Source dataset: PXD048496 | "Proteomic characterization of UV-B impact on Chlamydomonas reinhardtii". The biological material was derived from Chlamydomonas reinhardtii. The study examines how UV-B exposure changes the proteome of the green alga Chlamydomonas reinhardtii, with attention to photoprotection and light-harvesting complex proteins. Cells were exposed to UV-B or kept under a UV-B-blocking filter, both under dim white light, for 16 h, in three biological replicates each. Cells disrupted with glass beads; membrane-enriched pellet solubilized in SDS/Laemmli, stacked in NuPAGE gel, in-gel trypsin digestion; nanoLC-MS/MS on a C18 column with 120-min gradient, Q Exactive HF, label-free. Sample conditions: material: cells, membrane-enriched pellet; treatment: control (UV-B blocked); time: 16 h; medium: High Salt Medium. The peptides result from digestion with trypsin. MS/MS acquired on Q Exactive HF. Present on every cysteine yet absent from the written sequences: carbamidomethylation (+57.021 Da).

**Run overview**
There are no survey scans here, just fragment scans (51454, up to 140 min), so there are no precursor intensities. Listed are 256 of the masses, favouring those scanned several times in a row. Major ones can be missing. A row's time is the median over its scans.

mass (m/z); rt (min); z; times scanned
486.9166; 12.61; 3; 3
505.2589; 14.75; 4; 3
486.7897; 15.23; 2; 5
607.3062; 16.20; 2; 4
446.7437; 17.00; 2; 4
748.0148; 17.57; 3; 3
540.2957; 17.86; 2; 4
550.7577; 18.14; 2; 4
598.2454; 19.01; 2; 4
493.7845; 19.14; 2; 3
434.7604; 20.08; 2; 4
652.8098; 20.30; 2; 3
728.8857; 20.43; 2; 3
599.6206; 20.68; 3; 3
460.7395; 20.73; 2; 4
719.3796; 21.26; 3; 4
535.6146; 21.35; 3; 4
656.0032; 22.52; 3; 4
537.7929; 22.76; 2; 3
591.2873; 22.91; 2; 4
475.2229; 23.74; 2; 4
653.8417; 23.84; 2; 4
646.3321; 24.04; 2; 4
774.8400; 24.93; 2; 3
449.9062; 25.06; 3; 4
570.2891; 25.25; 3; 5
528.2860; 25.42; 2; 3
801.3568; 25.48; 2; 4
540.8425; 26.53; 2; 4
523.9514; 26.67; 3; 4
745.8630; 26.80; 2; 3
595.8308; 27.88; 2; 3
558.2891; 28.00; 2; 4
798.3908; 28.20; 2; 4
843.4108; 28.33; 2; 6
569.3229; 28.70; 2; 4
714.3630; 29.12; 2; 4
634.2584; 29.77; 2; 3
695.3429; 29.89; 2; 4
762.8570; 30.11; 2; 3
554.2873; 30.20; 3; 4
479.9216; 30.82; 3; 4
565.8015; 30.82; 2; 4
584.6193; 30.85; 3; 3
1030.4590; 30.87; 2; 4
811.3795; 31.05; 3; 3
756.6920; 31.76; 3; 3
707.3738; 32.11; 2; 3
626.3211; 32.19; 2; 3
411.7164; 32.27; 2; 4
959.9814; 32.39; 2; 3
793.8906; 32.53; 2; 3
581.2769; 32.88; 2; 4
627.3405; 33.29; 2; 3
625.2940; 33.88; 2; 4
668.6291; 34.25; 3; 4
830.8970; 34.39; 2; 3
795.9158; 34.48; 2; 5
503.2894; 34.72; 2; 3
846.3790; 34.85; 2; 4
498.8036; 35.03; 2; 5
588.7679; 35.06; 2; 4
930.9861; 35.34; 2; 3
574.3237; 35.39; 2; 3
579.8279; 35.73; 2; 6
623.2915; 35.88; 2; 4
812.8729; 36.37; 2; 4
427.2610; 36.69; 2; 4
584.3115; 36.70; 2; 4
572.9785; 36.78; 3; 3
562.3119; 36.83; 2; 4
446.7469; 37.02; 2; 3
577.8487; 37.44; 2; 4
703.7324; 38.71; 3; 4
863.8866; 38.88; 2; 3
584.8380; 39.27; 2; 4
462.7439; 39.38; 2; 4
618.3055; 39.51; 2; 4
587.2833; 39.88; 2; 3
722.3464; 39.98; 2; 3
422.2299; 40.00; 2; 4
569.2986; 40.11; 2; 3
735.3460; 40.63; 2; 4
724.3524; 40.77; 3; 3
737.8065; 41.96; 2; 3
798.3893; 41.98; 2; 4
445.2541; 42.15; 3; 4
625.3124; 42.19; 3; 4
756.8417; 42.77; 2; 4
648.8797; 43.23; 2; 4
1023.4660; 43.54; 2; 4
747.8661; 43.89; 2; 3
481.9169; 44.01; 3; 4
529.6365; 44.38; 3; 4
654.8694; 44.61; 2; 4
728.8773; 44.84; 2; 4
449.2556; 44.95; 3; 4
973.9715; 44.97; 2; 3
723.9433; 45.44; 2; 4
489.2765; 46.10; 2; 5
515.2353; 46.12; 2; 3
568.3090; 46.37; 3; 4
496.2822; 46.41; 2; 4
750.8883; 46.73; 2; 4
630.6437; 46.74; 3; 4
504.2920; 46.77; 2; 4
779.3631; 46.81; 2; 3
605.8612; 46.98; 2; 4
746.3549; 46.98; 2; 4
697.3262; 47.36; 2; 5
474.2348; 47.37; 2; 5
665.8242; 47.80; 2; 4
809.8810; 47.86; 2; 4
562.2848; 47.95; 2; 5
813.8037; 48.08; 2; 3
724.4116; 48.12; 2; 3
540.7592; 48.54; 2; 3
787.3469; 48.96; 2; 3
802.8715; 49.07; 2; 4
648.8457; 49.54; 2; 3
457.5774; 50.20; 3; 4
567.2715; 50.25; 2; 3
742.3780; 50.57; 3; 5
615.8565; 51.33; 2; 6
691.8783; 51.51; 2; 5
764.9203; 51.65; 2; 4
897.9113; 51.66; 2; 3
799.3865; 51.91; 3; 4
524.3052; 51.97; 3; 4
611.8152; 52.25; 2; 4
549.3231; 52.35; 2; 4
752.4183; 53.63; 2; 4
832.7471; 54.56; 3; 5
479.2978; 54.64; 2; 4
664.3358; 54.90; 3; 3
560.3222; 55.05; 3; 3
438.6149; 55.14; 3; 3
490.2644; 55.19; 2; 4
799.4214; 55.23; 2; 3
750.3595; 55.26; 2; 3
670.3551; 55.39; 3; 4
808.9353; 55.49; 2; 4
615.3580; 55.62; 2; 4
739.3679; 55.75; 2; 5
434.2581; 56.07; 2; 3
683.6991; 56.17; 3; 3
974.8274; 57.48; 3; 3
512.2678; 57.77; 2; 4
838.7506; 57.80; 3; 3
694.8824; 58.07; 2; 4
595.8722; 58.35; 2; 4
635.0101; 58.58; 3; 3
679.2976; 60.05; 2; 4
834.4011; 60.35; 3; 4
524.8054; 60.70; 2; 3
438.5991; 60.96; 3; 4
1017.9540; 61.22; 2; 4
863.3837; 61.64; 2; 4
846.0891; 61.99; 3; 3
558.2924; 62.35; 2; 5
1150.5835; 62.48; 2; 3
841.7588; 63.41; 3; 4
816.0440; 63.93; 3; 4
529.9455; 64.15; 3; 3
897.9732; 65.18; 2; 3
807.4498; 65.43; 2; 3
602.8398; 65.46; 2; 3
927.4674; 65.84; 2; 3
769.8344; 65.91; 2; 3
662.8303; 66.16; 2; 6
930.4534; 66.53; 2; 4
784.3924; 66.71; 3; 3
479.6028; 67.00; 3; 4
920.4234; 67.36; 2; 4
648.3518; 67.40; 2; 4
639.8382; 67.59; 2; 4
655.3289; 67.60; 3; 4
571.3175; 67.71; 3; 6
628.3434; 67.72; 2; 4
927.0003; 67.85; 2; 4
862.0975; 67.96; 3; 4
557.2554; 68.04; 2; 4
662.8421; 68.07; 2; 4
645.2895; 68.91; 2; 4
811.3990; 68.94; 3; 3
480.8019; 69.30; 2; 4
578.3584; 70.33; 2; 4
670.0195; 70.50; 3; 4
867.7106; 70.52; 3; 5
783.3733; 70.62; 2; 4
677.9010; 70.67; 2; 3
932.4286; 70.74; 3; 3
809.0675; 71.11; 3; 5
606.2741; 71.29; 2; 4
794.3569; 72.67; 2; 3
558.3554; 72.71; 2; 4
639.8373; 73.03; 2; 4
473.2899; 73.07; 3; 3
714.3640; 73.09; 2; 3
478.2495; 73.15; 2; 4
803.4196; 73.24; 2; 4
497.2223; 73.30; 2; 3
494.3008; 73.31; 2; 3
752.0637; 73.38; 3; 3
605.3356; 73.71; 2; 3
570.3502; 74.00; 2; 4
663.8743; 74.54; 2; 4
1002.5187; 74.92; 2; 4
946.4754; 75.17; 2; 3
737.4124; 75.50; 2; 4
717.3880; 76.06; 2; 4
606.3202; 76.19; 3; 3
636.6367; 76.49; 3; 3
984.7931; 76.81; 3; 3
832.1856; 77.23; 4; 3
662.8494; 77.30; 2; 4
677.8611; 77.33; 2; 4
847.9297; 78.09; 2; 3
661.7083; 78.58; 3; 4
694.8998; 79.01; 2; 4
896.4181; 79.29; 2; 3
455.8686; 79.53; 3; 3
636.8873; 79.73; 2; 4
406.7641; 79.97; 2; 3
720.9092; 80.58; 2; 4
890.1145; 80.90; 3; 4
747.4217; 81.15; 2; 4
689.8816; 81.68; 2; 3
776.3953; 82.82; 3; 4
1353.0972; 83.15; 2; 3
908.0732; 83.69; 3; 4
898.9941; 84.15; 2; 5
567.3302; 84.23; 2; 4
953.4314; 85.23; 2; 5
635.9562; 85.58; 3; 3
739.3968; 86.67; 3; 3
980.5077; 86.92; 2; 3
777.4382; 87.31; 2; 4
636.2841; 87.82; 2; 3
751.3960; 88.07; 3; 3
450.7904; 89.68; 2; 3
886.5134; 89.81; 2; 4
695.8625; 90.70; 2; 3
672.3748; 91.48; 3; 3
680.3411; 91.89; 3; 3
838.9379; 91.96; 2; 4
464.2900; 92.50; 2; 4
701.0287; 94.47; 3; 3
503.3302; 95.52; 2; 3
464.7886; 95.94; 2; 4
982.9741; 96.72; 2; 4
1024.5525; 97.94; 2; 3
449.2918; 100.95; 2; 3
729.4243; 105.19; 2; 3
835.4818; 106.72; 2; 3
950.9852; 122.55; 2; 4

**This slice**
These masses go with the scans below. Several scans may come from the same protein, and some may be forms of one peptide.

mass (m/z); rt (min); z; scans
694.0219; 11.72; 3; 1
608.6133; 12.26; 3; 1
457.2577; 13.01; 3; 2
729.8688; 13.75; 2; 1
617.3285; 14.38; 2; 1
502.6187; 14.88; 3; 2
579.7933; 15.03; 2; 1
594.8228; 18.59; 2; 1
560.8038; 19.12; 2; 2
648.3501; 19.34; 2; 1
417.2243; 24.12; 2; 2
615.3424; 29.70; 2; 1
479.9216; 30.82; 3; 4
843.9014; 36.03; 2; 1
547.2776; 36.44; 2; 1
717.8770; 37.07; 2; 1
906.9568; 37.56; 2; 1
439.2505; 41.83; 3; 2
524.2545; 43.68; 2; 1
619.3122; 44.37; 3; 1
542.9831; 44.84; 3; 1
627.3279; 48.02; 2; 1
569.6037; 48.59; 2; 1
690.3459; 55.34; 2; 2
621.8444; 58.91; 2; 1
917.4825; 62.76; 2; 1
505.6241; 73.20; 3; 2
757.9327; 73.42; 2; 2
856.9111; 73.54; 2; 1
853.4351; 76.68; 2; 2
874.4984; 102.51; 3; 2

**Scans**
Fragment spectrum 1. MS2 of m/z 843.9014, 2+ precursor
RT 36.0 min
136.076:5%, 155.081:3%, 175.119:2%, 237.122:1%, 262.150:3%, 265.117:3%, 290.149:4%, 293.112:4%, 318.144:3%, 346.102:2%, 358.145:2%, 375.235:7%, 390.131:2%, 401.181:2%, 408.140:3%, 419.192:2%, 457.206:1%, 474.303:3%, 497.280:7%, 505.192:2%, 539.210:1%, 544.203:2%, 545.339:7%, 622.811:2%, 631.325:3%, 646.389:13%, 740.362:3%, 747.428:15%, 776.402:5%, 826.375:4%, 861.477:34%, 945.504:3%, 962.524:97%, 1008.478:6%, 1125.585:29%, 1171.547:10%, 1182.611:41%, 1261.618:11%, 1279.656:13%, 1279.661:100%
Fragment annotation: 1279.661 = y12+, 962.524 = y9+, 1182.611 = y11+, 861.477 = y8+, 1125.585 = y10+, 747.428 = y7+, 646.389 = y6+, 545.339 = y5+, 375.235 = y3+, 136.076 = Imm-Y, 293.112 = b2+, 265.117 = a2+, 945.504 = y9-NH3+, 474.303 = y4+, 318.144 = int(PGY), 155.081 = int(PG), 408.140 = b3+, 631.325 = y12-H2O++, 262.150 = y2+, 544.203 = b5-H2O+, 175.119 = y1+, 505.192 = b4+, 390.131 = b3-H2O+, 419.192 = int(PGYT)
Possible identities:
* (+27.99)-TYDPGYTNTTAVISR - 0.85
* other - 0.15
From: Citrate synthase (CHLRE_03g149100v5, A0A2K3DVJ7)

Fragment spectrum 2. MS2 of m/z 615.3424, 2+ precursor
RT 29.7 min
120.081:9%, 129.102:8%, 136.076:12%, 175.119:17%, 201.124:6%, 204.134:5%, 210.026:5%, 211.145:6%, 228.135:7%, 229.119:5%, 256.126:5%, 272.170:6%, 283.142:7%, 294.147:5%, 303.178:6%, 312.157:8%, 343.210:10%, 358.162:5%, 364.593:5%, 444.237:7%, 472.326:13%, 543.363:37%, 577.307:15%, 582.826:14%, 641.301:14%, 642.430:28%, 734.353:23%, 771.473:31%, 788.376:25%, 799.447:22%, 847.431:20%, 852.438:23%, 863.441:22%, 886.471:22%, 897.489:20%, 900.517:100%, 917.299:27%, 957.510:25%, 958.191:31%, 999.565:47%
Fragment annotation: 900.517 = y8+, 543.363 = y5+, 771.473 = y7+, 642.430 = y6+, 175.119 = y1+, 472.326 = y4+, 312.157 = b3-H2O+, 358.162 = int(VEE)
Possible identities:
* ETVEEVAVVVR - 0.99
From: Uncharacterized protein (CHLRE_05g242858v5, A0A2K3DSE3)

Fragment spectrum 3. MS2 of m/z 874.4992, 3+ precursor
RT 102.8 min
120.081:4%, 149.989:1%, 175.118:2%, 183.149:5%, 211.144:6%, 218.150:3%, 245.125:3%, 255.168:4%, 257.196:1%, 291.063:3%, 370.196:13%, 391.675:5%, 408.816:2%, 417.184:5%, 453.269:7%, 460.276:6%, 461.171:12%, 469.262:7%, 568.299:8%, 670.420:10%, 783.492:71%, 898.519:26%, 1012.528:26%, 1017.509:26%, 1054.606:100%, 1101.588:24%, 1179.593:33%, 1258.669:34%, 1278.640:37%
Fragment annotation: 1054.606 = y10+, 783.492 = y7+, 1258.669 = b11+, 1012.528 = b9+, 898.519 = y8+, 453.269 = b4-NH3+, 211.144 = int(PL), 460.276 = y4+, 183.149 = int(PL-CO), 120.081 = Imm-F, 218.150 = y2+, 245.125 = int(FP)
Possible identities:
* IIKDVAENEVFPLVGVDPLIEIAK - 0.90
From: Citrate synthase (CHLRE_03g149100v5, A0A2K3DVJ7)

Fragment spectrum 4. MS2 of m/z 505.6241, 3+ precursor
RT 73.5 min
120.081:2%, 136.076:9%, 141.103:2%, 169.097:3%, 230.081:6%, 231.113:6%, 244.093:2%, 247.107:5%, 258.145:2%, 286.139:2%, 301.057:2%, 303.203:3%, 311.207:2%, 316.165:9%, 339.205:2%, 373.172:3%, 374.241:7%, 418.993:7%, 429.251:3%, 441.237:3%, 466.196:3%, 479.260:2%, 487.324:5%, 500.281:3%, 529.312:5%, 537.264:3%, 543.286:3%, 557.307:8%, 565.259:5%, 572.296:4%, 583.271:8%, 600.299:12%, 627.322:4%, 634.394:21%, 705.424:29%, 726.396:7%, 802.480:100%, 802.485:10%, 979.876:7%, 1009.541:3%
Fragment annotation: 802.480 = y8+, 705.424 = y7+, 634.394 = y6+, 600.299 = b6+, 316.165 = int(PAF), 557.307 = int(PAFIAG), 583.271 = b6-NH3+, 374.241 = y4+, 487.324 = y5+, 429.251 = int(IPAF), 169.097 = int(PA), 373.172 = int(GSVE), 303.203 = y3+, 120.081 = Imm-F, 339.205 = b4-H2O+, 244.093 = int(EN), 141.103 = int(PA-CO), 258.145 = b3+
Possible identities:
* IGSVENIPAFIAGVK - 0.99
From: Citrate synthase (CHLRE_03g149100v5, A0A2K3DVJ7)

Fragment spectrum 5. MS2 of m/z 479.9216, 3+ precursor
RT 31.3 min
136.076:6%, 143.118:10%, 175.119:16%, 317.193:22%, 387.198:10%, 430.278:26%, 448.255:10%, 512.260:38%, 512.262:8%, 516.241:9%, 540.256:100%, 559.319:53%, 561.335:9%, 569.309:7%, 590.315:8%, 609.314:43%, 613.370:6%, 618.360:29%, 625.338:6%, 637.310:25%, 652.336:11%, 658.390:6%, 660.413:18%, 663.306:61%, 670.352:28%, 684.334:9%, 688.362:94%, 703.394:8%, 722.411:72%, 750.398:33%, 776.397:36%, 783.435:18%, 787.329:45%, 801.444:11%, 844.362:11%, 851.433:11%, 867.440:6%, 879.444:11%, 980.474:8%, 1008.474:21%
Fragment annotation: 540.256 = b4+, 688.362 = y6+, 559.319 = y5+, 609.314 = a5+, 750.398 = b6+, 670.352 = y6-H2O+, 430.278 = y4+, 637.310 = b5+, 317.193 = y3+, 1008.474 = b8+, 783.435 = y7-H2O+, 175.119 = y1+, 879.444 = b7+, 801.444 = y7+, 512.262 = a4+, 136.076 = Imm-Y
Possible identities:
* YRGYPIEELAAR - 0.99
From: Citrate synthase (CHLRE_03g149100v5, A0A2K3DVJ7)

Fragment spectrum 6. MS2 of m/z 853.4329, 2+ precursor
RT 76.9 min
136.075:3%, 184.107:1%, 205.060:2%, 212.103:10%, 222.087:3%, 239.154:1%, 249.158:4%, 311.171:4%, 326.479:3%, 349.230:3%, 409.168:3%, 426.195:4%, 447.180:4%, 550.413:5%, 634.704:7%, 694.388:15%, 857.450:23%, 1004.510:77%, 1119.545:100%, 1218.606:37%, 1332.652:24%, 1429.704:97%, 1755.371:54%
Fragment annotation: 1119.545 = y9+, 1429.704 = y12+, 1004.510 = y8+, 1218.606 = y10+, 1332.652 = y11+, 857.450 = y7+, 694.388 = y6+, 212.103 = int(PN), 249.158 = a2+, 426.195 = int(PNVD), 311.171 = int(PNV), 136.075 = Imm-Y, 184.107 = int(PN-CO)
Possible identities:
* LYPNVDFYSGLVYR - 0.99
From: Citrate synthase (CHLRE_03g149100v5, A0A2K3DVJ7)

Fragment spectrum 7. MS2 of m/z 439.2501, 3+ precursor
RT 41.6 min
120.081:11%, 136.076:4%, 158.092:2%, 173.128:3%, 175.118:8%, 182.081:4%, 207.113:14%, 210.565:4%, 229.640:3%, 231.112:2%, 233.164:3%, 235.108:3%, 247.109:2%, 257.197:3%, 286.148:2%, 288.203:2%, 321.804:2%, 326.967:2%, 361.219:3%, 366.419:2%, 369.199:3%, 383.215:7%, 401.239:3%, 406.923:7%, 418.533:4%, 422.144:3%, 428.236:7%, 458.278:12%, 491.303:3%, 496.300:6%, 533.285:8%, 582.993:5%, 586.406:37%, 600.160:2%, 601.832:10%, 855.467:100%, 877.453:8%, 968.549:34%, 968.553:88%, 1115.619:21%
Fragment annotation: 855.467 = y8+, 968.553 = y9+, 586.406 = y5+, 1115.619 = y10+, 207.113 = int(SF-CO), 120.081 = Imm-F, 601.832 = y11++, 175.118 = y1+, 428.236 = y8++, 235.108 = int(SF), 173.128 = a2+, 288.203 = y2+, 158.092 = y1-NH3+
Possible identities:
* ISFID(-18.01)GDKGILR - 0.45
* ISFIDGD(-18.01)KGILR - 0.45
The doubt is over which residue is modified.
From: Citrate synthase (CHLRE_03g149100v5, A0A2K3DVJ7)

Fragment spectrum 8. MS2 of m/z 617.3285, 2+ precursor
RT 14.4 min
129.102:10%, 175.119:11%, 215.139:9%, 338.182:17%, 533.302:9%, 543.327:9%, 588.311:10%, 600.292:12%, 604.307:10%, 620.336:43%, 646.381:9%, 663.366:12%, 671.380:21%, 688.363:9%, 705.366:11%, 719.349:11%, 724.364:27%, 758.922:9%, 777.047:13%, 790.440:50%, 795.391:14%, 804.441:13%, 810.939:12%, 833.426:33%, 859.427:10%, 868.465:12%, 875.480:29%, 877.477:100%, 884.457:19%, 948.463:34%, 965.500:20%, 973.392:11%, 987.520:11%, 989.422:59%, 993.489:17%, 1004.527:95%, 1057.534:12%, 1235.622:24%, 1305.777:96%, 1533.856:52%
Fragment annotation: 877.477 = y9+, 790.440 = y8+, 620.336 = y6+, 987.520 = y10-H2O+, 175.119 = y1+, 533.302 = y5+
Possible identities:
* EVQSGLSSVTAR - 0.90
From: Uncharacterized protein (CHLRE_05g242858v5, A0A2K3DSE3)

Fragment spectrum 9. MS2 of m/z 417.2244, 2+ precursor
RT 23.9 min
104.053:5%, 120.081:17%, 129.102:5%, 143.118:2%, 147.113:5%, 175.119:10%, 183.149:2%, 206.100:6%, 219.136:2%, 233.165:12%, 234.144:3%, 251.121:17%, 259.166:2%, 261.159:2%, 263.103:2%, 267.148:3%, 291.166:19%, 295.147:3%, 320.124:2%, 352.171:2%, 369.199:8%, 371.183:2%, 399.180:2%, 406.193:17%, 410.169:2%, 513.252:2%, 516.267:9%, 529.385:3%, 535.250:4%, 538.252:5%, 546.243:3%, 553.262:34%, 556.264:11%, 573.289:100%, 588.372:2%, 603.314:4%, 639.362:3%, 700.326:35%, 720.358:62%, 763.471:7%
Fragment annotation: 573.289 = y5+, 720.358 = y6+, 120.081 = Imm-F, 233.165 = a2+, 556.264 = y5-NH3+, 175.119 = y1+, 516.267 = y4+, 369.199 = y3+, 295.147 = y2-NH3+, 352.171 = y3-NH3+, 261.159 = b2+, 399.180 = int(GFGH)
Possible identities:
* LFGFGHR - 0.99
From: Citrate synthase (CHLRE_03g149100v5, A0A2K3DVJ7)
Likely co-fragmented peptide: MFFDGSK [z=2] - 147.113 = y1+, 234.144 = y2+, 291.166 = y3+, 406.193 = y4+, 553.262 = y5+, 700.326 = y6+

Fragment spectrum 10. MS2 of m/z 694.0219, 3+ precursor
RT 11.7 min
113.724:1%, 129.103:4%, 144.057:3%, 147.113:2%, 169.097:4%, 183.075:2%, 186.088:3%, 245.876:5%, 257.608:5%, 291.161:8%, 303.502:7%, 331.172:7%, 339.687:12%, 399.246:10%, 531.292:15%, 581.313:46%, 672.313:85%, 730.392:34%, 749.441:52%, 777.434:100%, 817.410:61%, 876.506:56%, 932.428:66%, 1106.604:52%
Fragment annotation: 777.434 = b7+, 932.428 = y10+, 817.410 = y9+, 876.506 = b8+, 749.441 = a7+, 581.313 = b5+, 730.392 = y8+, 531.292 = y5+, 339.687 = b6++, 291.161 = b5++, 331.172 = b6-NH3++, 129.103 = y1-H2O+, 169.097 = int(AP), 186.088 = int(NA), 147.113 = y1+
Possible identities:
* RQPQAPVVSNADSGAAGQAQK - 0.90
From: Sugar phosphate transporter domain-containing protein (CHLRE_06g305900v5, A0A2K3DRD9)

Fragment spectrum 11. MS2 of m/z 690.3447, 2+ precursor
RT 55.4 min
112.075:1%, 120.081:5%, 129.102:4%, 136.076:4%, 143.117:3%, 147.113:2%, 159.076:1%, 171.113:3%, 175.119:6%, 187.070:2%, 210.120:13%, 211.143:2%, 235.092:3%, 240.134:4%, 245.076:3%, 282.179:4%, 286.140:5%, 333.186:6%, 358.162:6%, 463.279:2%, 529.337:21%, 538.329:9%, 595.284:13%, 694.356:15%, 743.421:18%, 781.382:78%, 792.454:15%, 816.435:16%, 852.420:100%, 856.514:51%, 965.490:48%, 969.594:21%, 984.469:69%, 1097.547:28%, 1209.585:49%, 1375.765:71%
Fragment annotation: 852.420 = y8+, 781.382 = y7+, 1209.585 = y11+, 694.356 = y6+, 595.284 = y5+, 358.162 = int(DEL), 175.119 = y1+, 333.186 = y3+, 286.140 = b3+, 120.081 = Imm-F, 245.076 = int(DE), 171.113 = b2+, 143.117 = a2+, 159.076 = int(AS)
Possible identities:
* AVDELASVFDTGR - 0.99
From: Uncharacterized protein (CHLRE_05g242858v5, A0A2K3DSE3)

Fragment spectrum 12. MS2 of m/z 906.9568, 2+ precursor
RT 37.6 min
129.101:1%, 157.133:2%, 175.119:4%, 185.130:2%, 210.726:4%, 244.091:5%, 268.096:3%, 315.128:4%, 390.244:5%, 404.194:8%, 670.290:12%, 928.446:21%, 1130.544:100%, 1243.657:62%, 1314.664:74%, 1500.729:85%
Fragment annotation: 1130.544 = y9+, 1500.729 = y13+, 1314.664 = y11+, 244.091 = int(QD), 390.244 = y3+, 315.128 = int(QDA), 185.130 = b2+, 157.133 = a2+, 129.101 = y1-H2O+
Possible identities:
* ALQDAALSDEYFVSRK - 0.90
From: Citrate synthase (CHLRE_03g149100v5, A0A2K3DVJ7)

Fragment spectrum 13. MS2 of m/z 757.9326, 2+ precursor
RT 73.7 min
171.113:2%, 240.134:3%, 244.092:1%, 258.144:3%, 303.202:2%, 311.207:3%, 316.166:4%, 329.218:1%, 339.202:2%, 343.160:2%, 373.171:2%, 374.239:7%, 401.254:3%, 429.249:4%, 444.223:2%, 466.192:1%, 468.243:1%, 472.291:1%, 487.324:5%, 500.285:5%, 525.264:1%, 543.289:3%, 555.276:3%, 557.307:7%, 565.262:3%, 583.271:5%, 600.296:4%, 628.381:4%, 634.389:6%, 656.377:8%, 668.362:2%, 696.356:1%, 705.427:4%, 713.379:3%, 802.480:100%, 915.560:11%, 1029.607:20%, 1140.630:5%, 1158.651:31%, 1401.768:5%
The same neutral mass as scan 4, at another charge and at about the same time. Recurring here: scan 4's b3+, b6+, y3+, y4+, y5+, y6+, y7+ and y8+.
Fragment annotation: 802.480 = y8+, 1158.651 = y11+, 1029.607 = y10+, 915.560 = y9+, 557.307 = int(PAFIAG), 374.239 = y4+, 634.389 = y6+, 1140.630 = y11-H2O+, 1401.768 = y14+, 500.285 = int(PAFIA), 487.324 = y5+, 583.271 = b6-NH3+, 600.296 = b6+, 316.166 = int(PAF), 429.249 = int(IPAF), 705.427 = y7+, 258.144 = b3+, 240.134 = b3-H2O+, 713.379 = b7+, 373.171 = int(GSVE), 303.202 = y3+, 343.160 = int(VEN), 339.202 = b4-H2O+, 171.113 = b2+, 696.356 = b7-NH3+, 244.092 = int(EN), 468.243 = b5-H2O+
Possible identities:
* IGSVENIPAFIAGVK - 0.99
From: Citrate synthase (CHLRE_03g149100v5, A0A2K3DVJ7)

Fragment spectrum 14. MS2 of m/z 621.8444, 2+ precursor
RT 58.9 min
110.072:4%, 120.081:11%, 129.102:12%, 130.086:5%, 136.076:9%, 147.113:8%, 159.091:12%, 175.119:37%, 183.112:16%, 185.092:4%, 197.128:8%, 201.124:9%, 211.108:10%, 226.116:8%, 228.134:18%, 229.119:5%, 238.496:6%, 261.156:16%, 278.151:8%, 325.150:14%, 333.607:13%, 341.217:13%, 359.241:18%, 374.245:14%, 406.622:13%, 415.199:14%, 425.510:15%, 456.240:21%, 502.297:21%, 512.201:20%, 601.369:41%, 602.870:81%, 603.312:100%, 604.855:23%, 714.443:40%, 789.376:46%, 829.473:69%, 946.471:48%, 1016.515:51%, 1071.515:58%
Fragment annotation: 829.473 = y7+, 601.369 = y5+, 714.443 = y6+, 502.297 = y4+, 228.134 = b2+, 261.156 = y2+, 415.199 = int(WDI), 374.245 = y3+, 341.217 = int(IVQ), 159.091 = Imm-W, 129.102 = y1-H2O+, 211.108 = b2-NH3+, 147.113 = y1+, 130.086 = y1-NH3+
Possible identities:
* LNWDIVQINK - 0.99
From: Uncharacterized protein (CHLRE_03g175500v5, A8IE17)

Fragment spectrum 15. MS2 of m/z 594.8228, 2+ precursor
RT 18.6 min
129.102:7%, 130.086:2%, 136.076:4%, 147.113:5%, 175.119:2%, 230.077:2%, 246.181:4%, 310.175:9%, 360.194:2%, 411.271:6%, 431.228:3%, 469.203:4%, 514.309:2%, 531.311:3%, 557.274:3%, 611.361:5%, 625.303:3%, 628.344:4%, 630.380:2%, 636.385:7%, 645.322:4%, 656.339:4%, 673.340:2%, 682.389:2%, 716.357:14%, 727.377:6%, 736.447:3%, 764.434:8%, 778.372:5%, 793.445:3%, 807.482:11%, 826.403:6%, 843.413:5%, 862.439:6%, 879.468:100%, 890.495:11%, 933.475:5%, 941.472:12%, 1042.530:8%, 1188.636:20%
Fragment annotation: 879.468 = b7+, 1188.636 = prec+, 310.175 = y2+, 764.434 = b6+, 1042.530 = b8+, 129.102 = y1-H2O+, 636.385 = b5+, 862.439 = b7-NH3+, 411.271 = b3+, 778.372 = y6+, 147.113 = y1+, 136.076 = Imm-Y, 469.203 = int(PQQD), 431.228 = b7-H2O++, 736.447 = a6+, 130.086 = y1-NH3+
Possible identities:
* (+27.99)-IIRPQQDYK - 0.80
* other - 0.20
From: Citrate synthase (CHLRE_03g149100v5, A0A2K3DVJ7), if the peptide is right

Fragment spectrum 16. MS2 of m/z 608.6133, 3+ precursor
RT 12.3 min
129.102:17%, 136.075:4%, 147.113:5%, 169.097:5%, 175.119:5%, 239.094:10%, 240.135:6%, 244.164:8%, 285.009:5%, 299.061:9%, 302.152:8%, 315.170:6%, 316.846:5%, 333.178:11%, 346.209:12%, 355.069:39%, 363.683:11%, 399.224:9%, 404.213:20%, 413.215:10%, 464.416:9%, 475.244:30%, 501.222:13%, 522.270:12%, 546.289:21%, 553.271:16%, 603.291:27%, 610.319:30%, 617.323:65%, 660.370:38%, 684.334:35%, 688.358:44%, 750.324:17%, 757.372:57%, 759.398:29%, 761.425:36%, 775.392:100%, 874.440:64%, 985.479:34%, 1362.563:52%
Fragment annotation: 617.323 = y7+, 874.440 = y10+, 688.358 = y8+, 475.244 = y5+, 759.398 = y9+, 603.291 = b5+, 546.289 = y6+, 404.213 = y4+, 750.324 = b6+, 129.102 = y1-H2O+, 333.178 = y3+, 302.152 = b5++, 240.135 = b2-NH3+, 315.170 = y3-H2O+, 147.113 = y1+
Possible identities:
* KQM(+15.99)AQM(+15.99)AEDAAAAAAGEK - 0.99
From: Uncharacterized protein (CHLRE_09g405050v5, A0A2K3DCJ3)

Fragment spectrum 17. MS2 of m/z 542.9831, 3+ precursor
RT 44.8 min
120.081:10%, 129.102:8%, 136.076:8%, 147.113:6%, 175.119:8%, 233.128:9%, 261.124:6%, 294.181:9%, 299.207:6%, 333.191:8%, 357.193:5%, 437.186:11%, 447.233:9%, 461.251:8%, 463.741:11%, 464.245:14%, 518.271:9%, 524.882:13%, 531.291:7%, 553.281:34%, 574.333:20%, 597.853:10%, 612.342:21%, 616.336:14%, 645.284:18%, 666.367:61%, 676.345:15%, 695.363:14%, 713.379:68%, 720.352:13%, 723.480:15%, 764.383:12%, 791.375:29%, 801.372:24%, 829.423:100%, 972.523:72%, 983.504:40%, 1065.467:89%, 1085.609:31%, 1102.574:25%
Fragment annotation: 791.375 = y7+, 1102.574 = y10+, 723.480 = b7+, 720.352 = y6+, 447.233 = y3+, 518.271 = y4+, 129.102 = y1-H2O+, 136.076 = Imm-Y, 147.113 = y1+
Possible identities:
* LLGKIPTIAAMAYHK - 0.90
From: Citrate synthase (CHLRE_03g149100v5, A0A2K3DVJ7)
Likely co-fragmented peptide: VGPYICVFK [z=2] - 294.181 = y2+, 553.281 = y4+, 666.367 = y5+, 829.423 = y6+, 983.504 = y8+

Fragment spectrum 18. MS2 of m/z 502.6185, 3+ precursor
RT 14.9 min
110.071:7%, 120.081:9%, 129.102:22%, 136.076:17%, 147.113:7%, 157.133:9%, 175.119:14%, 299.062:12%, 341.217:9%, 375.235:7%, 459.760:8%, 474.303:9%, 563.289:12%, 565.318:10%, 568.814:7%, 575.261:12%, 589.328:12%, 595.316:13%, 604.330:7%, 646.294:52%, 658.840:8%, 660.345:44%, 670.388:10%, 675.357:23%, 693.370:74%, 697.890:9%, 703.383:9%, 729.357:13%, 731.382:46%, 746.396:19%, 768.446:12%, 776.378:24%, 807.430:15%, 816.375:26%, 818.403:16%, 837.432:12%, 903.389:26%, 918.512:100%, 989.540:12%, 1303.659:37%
Fragment annotation: 175.119 = y1+, 670.388 = b6+, 110.071 = Imm-H
Possible identities:
* KELVAEIHDKAPR - 0.35
* other - 0.65
From: Timeless N-terminal domain-containing protein (CHLRE_06g284850v5, A0A2K3DPW6), if the peptide is right

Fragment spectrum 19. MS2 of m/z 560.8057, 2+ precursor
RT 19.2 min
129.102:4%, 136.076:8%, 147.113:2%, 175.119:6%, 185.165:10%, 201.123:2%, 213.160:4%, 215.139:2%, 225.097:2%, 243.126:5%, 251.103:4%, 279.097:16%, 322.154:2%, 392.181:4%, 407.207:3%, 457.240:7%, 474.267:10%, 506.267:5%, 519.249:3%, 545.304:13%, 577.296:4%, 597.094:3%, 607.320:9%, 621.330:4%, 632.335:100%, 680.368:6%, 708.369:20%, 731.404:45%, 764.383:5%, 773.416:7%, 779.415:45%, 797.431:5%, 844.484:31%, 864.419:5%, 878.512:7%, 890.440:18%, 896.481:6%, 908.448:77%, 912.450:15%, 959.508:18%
Fragment annotation: 908.448 = y8+, 779.415 = y7+, 708.369 = y6+, 890.440 = y8-H2O+, 185.165 = a2+, 607.320 = y5+, 175.119 = y1+, 506.267 = y4+, 213.160 = b2+, 407.207 = y3+
Possible identities:
* VLEATTVMTR - 0.99
From: Single-stranded DNA binding protein Ssb-like OB fold domain-containing protein (CHLRE_03g208000v5, A8IX19)

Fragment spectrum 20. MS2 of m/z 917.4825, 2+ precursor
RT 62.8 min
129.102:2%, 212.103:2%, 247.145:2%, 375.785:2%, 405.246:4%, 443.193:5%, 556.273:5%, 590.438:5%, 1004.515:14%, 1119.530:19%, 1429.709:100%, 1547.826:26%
Against scan 6, this peptide measures about 128.10 Da heavier. Shared peaks include that scan's y8+, y9+ and y12+.
Fragment annotation: 1429.709 = y12+, 1119.530 = y9+, 1004.515 = y8+, 405.246 = b3+, 212.103 = int(PN)
Possible identities:
* KLYPNVDFYSGLVYR - 0.60
* other - 0.40
From: Citrate synthase (CHLRE_03g149100v5, A0A2K3DVJ7), if the peptide is right

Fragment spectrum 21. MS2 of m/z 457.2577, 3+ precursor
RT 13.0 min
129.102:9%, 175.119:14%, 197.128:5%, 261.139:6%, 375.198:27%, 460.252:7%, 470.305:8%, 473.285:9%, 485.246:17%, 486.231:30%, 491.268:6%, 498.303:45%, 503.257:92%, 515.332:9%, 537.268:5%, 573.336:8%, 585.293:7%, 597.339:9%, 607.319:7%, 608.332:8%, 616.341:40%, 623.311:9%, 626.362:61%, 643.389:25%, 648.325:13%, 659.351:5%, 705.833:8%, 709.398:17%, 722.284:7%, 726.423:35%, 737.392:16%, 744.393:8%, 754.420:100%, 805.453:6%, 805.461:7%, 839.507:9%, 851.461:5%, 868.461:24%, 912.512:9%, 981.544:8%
Fragment annotation: 754.420 = b6+, 503.257 = y4+, 626.362 = b5+, 498.303 = b4+, 616.341 = y5+, 726.423 = a6+, 486.231 = y4-NH3+, 375.198 = y3+, 485.246 = y4-H2O+, 737.392 = b6-NH3+, 175.119 = y1+, 744.393 = y6+, 470.305 = a4+
Possible identities:
* LRVEQQIQAER - 0.99
From: AAA+ ATPase domain-containing protein (CHLRE_03g144967v5, A0A2K3DV76)

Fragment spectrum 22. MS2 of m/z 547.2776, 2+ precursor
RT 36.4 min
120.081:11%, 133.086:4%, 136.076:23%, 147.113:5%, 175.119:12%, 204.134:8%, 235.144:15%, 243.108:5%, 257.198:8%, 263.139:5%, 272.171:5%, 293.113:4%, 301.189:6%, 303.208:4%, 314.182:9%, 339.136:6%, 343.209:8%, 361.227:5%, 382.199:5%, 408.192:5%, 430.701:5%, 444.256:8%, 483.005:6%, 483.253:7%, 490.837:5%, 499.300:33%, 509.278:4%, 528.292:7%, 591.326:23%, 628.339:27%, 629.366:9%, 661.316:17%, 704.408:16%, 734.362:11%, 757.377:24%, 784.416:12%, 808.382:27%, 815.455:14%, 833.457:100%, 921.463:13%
Fragment annotation: 808.382 = y6+, 661.316 = y5+, 921.463 = y7+, 175.119 = y1+, 120.081 = Imm-F
Possible identities:
* ATLFDEEIR - 0.98
From: Golgi apparatus protein 1 (CHLRE_12g503500v5, A0A2K3D338)

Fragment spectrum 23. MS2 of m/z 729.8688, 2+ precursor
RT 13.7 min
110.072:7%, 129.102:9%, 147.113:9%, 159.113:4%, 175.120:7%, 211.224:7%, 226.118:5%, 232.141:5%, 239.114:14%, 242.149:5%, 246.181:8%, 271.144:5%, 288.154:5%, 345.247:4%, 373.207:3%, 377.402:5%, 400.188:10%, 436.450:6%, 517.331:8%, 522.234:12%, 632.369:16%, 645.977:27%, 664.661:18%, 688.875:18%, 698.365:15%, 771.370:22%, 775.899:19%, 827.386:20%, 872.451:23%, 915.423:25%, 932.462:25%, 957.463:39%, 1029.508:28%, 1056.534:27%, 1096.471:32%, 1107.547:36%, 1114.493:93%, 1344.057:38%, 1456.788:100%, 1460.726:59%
Fragment annotation: 1114.493 = b10+, 1107.547 = y10+, 1096.471 = b10-H2O+, 827.386 = b7+, 632.369 = y6+, 239.114 = b2+, 522.234 = b9++, 147.113 = y1+, 129.102 = y1-H2O+, 517.331 = y5+, 246.181 = y2+, 110.072 = Imm-H, 345.247 = y3+
Possible identities:
* HTIM(+15.99)DNVDTAVVK - 0.99
From: Uncharacterized protein (CHLRE_09g405050v5, A0A2K3DCJ3)

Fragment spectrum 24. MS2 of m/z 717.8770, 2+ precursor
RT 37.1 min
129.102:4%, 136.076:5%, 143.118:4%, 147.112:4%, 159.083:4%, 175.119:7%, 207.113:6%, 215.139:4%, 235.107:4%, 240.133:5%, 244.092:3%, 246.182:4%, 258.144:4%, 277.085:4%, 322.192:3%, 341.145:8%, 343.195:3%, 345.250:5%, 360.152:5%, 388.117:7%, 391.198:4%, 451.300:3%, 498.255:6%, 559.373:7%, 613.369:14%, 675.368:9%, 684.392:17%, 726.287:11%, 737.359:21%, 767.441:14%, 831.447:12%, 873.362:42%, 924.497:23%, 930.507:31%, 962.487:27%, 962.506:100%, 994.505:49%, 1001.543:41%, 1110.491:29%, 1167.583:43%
Fragment annotation: 1167.583 = y10+, 924.497 = y8+, 559.373 = y5+, 136.076 = Imm-Y, 345.250 = y3+, 147.112 = y1+, 129.102 = y1-H2O+, 246.182 = y2+, 143.118 = a2+
Possible identities:
* GIPDQSDYTLVVK - 0.99
From: Golgi apparatus protein 1 (CHLRE_12g503500v5, A0A2K3D338)

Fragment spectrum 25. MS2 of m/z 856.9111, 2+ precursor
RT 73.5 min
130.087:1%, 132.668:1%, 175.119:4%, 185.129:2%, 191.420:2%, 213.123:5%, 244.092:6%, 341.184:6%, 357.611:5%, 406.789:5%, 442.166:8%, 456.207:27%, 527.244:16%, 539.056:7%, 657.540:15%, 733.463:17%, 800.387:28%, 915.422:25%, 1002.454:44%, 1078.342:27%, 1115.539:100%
Fragment annotation: 1115.539 = y9+, 1002.454 = y8+, 800.387 = y6+, 456.207 = b4+, 915.422 = y7+, 527.244 = b5+, 244.092 = int(QD), 341.184 = b3+, 213.123 = b2+, 175.119 = y1+, 185.129 = a2+
Possible identities:
* (+27.99)-ALQDAALSDEYFVSR - 0.85
* other - 0.15
From: Citrate synthase (CHLRE_03g149100v5, A0A2K3DVJ7)

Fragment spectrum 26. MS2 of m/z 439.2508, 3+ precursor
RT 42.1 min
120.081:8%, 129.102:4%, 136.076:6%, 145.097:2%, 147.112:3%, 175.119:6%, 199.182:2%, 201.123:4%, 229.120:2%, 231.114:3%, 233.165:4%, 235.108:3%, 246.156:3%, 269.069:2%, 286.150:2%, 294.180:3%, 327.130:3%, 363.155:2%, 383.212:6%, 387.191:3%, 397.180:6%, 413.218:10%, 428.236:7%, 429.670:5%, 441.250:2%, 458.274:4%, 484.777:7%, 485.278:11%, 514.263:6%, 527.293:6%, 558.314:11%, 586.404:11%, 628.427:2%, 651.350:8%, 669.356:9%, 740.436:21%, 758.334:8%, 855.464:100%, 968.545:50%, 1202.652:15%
Fragment annotation: 855.464 = y8+, 968.545 = y9+, 740.436 = y7+, 1202.652 = y11+, 586.404 = y5+, 558.314 = y10++, 120.081 = Imm-F, 428.236 = y8++, 484.777 = y9++, 175.119 = y1+, 201.123 = b2+, 235.108 = int(SF)
Possible identities:
* ISFIDGD(-18.01)KGILR - 0.85
* other - 0.15
From: Citrate synthase (CHLRE_03g149100v5, A0A2K3DVJ7)

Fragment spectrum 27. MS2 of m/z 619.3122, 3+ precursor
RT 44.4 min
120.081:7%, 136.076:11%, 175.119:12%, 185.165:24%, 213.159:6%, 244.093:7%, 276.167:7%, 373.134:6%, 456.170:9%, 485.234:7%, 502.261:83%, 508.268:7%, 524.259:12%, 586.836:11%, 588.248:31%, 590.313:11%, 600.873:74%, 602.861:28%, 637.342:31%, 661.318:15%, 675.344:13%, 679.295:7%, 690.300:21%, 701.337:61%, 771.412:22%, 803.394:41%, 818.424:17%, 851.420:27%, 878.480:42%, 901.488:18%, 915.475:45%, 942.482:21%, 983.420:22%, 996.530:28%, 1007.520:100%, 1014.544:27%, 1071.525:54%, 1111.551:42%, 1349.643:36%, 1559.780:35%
Fragment annotation: 1007.520 = y9-CH4SO+, 701.337 = y5+, 1071.525 = y9+, 878.480 = y8-CH4SO+, 637.342 = y5-CH4SO+, 185.165 = a2+, 942.482 = y8+, 175.119 = y1+, 524.259 = y4-CH4SO+, 213.159 = b2+
Possible identities:
* LVDQETVEGAILHM(+15.99)ER - 0.90
From: Plastid lipid-associated protein/fibrillin conserved domain-containing protein (CHLRE_12g534250v5, A8IVP7)

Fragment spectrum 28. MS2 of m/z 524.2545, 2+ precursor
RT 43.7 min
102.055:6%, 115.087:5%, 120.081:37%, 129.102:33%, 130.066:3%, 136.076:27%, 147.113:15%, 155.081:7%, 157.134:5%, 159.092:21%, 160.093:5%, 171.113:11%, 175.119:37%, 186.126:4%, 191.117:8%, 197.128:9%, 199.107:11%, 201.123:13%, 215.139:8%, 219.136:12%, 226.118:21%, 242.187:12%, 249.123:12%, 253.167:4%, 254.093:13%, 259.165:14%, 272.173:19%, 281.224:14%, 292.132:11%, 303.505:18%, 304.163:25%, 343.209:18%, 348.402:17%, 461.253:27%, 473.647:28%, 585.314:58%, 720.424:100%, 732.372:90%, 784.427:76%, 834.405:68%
Fragment annotation: -
Possible identities: no reliable match

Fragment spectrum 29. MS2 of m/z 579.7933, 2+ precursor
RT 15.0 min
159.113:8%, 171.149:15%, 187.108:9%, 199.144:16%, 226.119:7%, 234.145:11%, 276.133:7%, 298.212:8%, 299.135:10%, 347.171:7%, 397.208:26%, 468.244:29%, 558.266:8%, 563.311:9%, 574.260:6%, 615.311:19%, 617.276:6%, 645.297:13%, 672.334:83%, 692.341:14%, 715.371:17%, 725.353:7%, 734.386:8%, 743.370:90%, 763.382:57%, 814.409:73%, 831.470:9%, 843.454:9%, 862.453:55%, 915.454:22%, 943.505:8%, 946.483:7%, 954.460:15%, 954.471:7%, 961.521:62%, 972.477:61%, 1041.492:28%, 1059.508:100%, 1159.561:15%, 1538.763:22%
Fragment annotation: 1059.508 = y11+, 743.370 = y7+, 672.334 = y6+, 814.409 = y8+, 972.477 = y10+, 468.244 = y4+, 1041.492 = y11-H2O+, 397.208 = y3+, 915.454 = y9+, 615.311 = y5+, 234.145 = y2+, 187.108 = b2+, 159.113 = a2+, 226.119 = b3-H2O+, 276.133 = int(AGF), 347.171 = int(AAGF), 954.471 = y10-H2O+
Possible identities:
* VSGTAAGFAYSK - 0.99
From: Cytochrome c (CYC1, P15451)

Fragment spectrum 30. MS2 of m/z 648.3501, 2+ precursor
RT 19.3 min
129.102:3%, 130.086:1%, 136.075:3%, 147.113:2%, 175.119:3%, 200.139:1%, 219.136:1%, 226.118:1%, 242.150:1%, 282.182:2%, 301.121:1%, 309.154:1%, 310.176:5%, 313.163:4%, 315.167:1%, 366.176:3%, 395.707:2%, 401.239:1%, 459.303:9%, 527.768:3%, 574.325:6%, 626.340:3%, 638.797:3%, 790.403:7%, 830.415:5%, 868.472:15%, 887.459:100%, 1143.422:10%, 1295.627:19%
Fragment annotation: 887.459 = y8+, 459.303 = y4+, 790.403 = y7+, 574.325 = y5+, 310.176 = b3+, 175.119 = y1+, 282.182 = a3+, 395.707 = y7++
Possible identities:
* (-17.03)-QVVVPTDDGKVR - 0.99
From: Pre-mRNA processing factor 4 (PRP4)-like domain-containing protein (CHLRE_16g662852v5, A0A2K3CTQ1)

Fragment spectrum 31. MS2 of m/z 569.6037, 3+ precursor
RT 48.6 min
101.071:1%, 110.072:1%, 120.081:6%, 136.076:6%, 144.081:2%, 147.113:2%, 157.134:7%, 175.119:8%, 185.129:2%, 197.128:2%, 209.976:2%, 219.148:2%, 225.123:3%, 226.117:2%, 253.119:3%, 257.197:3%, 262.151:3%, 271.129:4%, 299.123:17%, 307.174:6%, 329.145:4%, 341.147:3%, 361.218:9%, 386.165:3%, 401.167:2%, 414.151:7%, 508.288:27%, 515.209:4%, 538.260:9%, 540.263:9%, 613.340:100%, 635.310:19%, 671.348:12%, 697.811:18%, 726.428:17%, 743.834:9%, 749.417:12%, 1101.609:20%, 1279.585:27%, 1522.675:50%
Fragment annotation: 1522.675 = y13+, 1279.585 = y11+, 508.288 = y4+, 697.811 = y12++, 671.348 = y5+, 361.218 = y3+, 175.119 = y1+, 157.134 = a2+, 120.081 = Imm-F, 136.076 = Imm-Y, 262.151 = y2+, 386.165 = int(QDAA), 185.129 = b2+, 101.071 = Imm-Q
Possible identities:
* ALQDAALSDEYFVSR, carrying a sodium ion in place of a proton (+21.982 Da) at an undetermined site - 0.90
From: Citrate synthase (CHLRE_03g149100v5, A0A2K3DVJ7)

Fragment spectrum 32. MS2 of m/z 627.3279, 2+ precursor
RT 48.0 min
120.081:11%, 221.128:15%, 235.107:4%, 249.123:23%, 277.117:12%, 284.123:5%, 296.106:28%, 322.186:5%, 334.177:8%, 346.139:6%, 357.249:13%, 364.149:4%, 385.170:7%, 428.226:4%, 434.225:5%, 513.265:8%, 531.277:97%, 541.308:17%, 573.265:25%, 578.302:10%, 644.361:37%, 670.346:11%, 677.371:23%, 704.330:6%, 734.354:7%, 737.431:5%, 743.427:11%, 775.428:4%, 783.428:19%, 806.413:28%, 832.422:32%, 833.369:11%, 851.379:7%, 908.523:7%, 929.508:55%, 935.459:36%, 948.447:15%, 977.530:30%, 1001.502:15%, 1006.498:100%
Fragment annotation: 1006.498 = b9+, 531.277 = y5+, 644.361 = y6+, 977.530 = y9+, 249.123 = a2+, 277.117 = b2+, 743.427 = y7+, 120.081 = Imm-F, 513.265 = y5-H2O+, 334.177 = int(SFV), 385.170 = int(PGET), 346.139 = b3-H2O+, 284.123 = int(PGE), 434.225 = y4+, 364.149 = b3+, 235.107 = int(SF)
Possible identities:
* FESFVLPGETK - 0.90
From: Uncharacterized protein (CHLRE_09g405050v5, A0A2K3DCJ3)

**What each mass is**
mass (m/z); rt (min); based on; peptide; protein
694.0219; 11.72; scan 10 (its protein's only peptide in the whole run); RQPQAPVVSNADSGAAGQAQK; Sugar phosphate transporter domain-containing protein (A0A2K3DRD9) (rests on one peptide)
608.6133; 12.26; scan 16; KQM(+15.99)AQM(+15.99)AEDAAAAAAGEK; Uncharacterized protein (A0A2K3DCJ3)
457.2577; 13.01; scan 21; LRVEQQIQAER; AAA+ ATPase domain-containing protein (A0A2K3DV76)
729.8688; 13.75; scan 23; HTIM(+15.99)DNVDTAVVK; Uncharacterized protein (A0A2K3DCJ3)
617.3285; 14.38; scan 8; EVQSGLSSVTAR; Uncharacterized protein (A0A2K3DSE3)
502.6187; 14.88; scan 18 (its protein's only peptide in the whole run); KELVAEIHDKAPR (only a guess); Timeless N-terminal domain-containing protein (A0A2K3DPW6), if the peptide is right (rests on one peptide)
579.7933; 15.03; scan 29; VSGTAAGFAYSK; CYC1
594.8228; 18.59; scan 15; (+27.99)-IIRPQQDYK (uncertain); Citrate synthase (A0A2K3DVJ7), if the peptide is right
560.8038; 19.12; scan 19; VLEATTVMTR; Single-stranded DNA binding protein Ssb-like OB fold domain-containing protein (A8IX19)
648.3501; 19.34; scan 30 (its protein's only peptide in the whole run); (-17.03)-QVVVPTDDGKVR; Pre-mRNA processing factor 4 (PRP4)-like domain-containing protein (A0A2K3CTQ1) (rests on one peptide)
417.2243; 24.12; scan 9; LFGFGHR; Citrate synthase (A0A2K3DVJ7)
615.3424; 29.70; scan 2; ETVEEVAVVVR; Uncharacterized protein (A0A2K3DSE3)
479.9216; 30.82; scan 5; YRGYPIEELAAR; Citrate synthase (A0A2K3DVJ7)
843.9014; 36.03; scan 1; (+27.99)-TYDPGYTNTTAVISR; Citrate synthase (A0A2K3DVJ7)
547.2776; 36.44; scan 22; ATLFDEEIR; Golgi apparatus protein 1 (A0A2K3D338)
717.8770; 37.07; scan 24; GIPDQSDYTLVVK; Golgi apparatus protein 1 (A0A2K3D338)
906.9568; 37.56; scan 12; ALQDAALSDEYFVSRK; Citrate synthase (A0A2K3DVJ7)
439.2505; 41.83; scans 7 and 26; ISFIDGD(-18.01)KGILR; Citrate synthase (A0A2K3DVJ7)
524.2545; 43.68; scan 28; unassigned; -
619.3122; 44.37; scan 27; LVDQETVEGAILHM(+15.99)ER; Plastid lipid-associated protein/fibrillin conserved domain-containing protein (A8IVP7)
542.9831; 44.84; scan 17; LLGKIPTIAAMAYHK; Citrate synthase (A0A2K3DVJ7)
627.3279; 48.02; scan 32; FESFVLPGETK; Uncharacterized protein (A0A2K3DCJ3)
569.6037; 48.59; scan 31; ALQDAALSDEYFVSR, carrying a sodium ion in place of a proton (+21.982 Da) at an undetermined site; Citrate synthase (A0A2K3DVJ7)
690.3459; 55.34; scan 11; AVDELASVFDTGR; Uncharacterized protein (A0A2K3DSE3)
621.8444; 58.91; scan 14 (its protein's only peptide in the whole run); LNWDIVQINK; Uncharacterized protein (A8IE17) (rests on one peptide)
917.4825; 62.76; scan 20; KLYPNVDFYSGLVYR (uncertain); Citrate synthase (A0A2K3DVJ7), if the peptide is right
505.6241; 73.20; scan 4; IGSVENIPAFIAGVK; Citrate synthase (A0A2K3DVJ7)
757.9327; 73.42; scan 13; IGSVENIPAFIAGVK; Citrate synthase (A0A2K3DVJ7)
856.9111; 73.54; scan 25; (+27.99)-ALQDAALSDEYFVSR; Citrate synthase (A0A2K3DVJ7)
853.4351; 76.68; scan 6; LYPNVDFYSGLVYR; Citrate synthase (A0A2K3DVJ7)
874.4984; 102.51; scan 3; IIKDVAENEVFPLVGVDPLIEIAK; Citrate synthase (A0A2K3DVJ7)

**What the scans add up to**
- Scans 1, 3, 4, 5, 6, 7, 9, 12, 13, 17, 25, 26 and 31: 10 peptides of Citrate synthase (CHLRE_03g149100v5, A0A2K3DVJ7). These scans cover residues 77-115, 207-221, 321-335, 341-347 and 358-411 of its 495 residues. Scans 15 and 20 may belong here too.
- Scans 2, 8 and 11: 3 peptides of Uncharacterized protein (CHLRE_05g242858v5, A0A2K3DSE3). These scans cover residues 1007-1019, 1621-1631 and 1800-1811 of its 2475 residues.
- Scans 16, 23 and 32: 3 peptides of Uncharacterized protein (CHLRE_09g405050v5, A0A2K3DCJ3). These scans cover residues 82-94, 110-120 and 214-231 of its 269 residues.
- Scans 22 and 24: 2 peptides of Golgi apparatus protein 1 (CHLRE_12g503500v5, A0A2K3D338). These scans cover residues 416-424 and 871-883 of its 888 residues.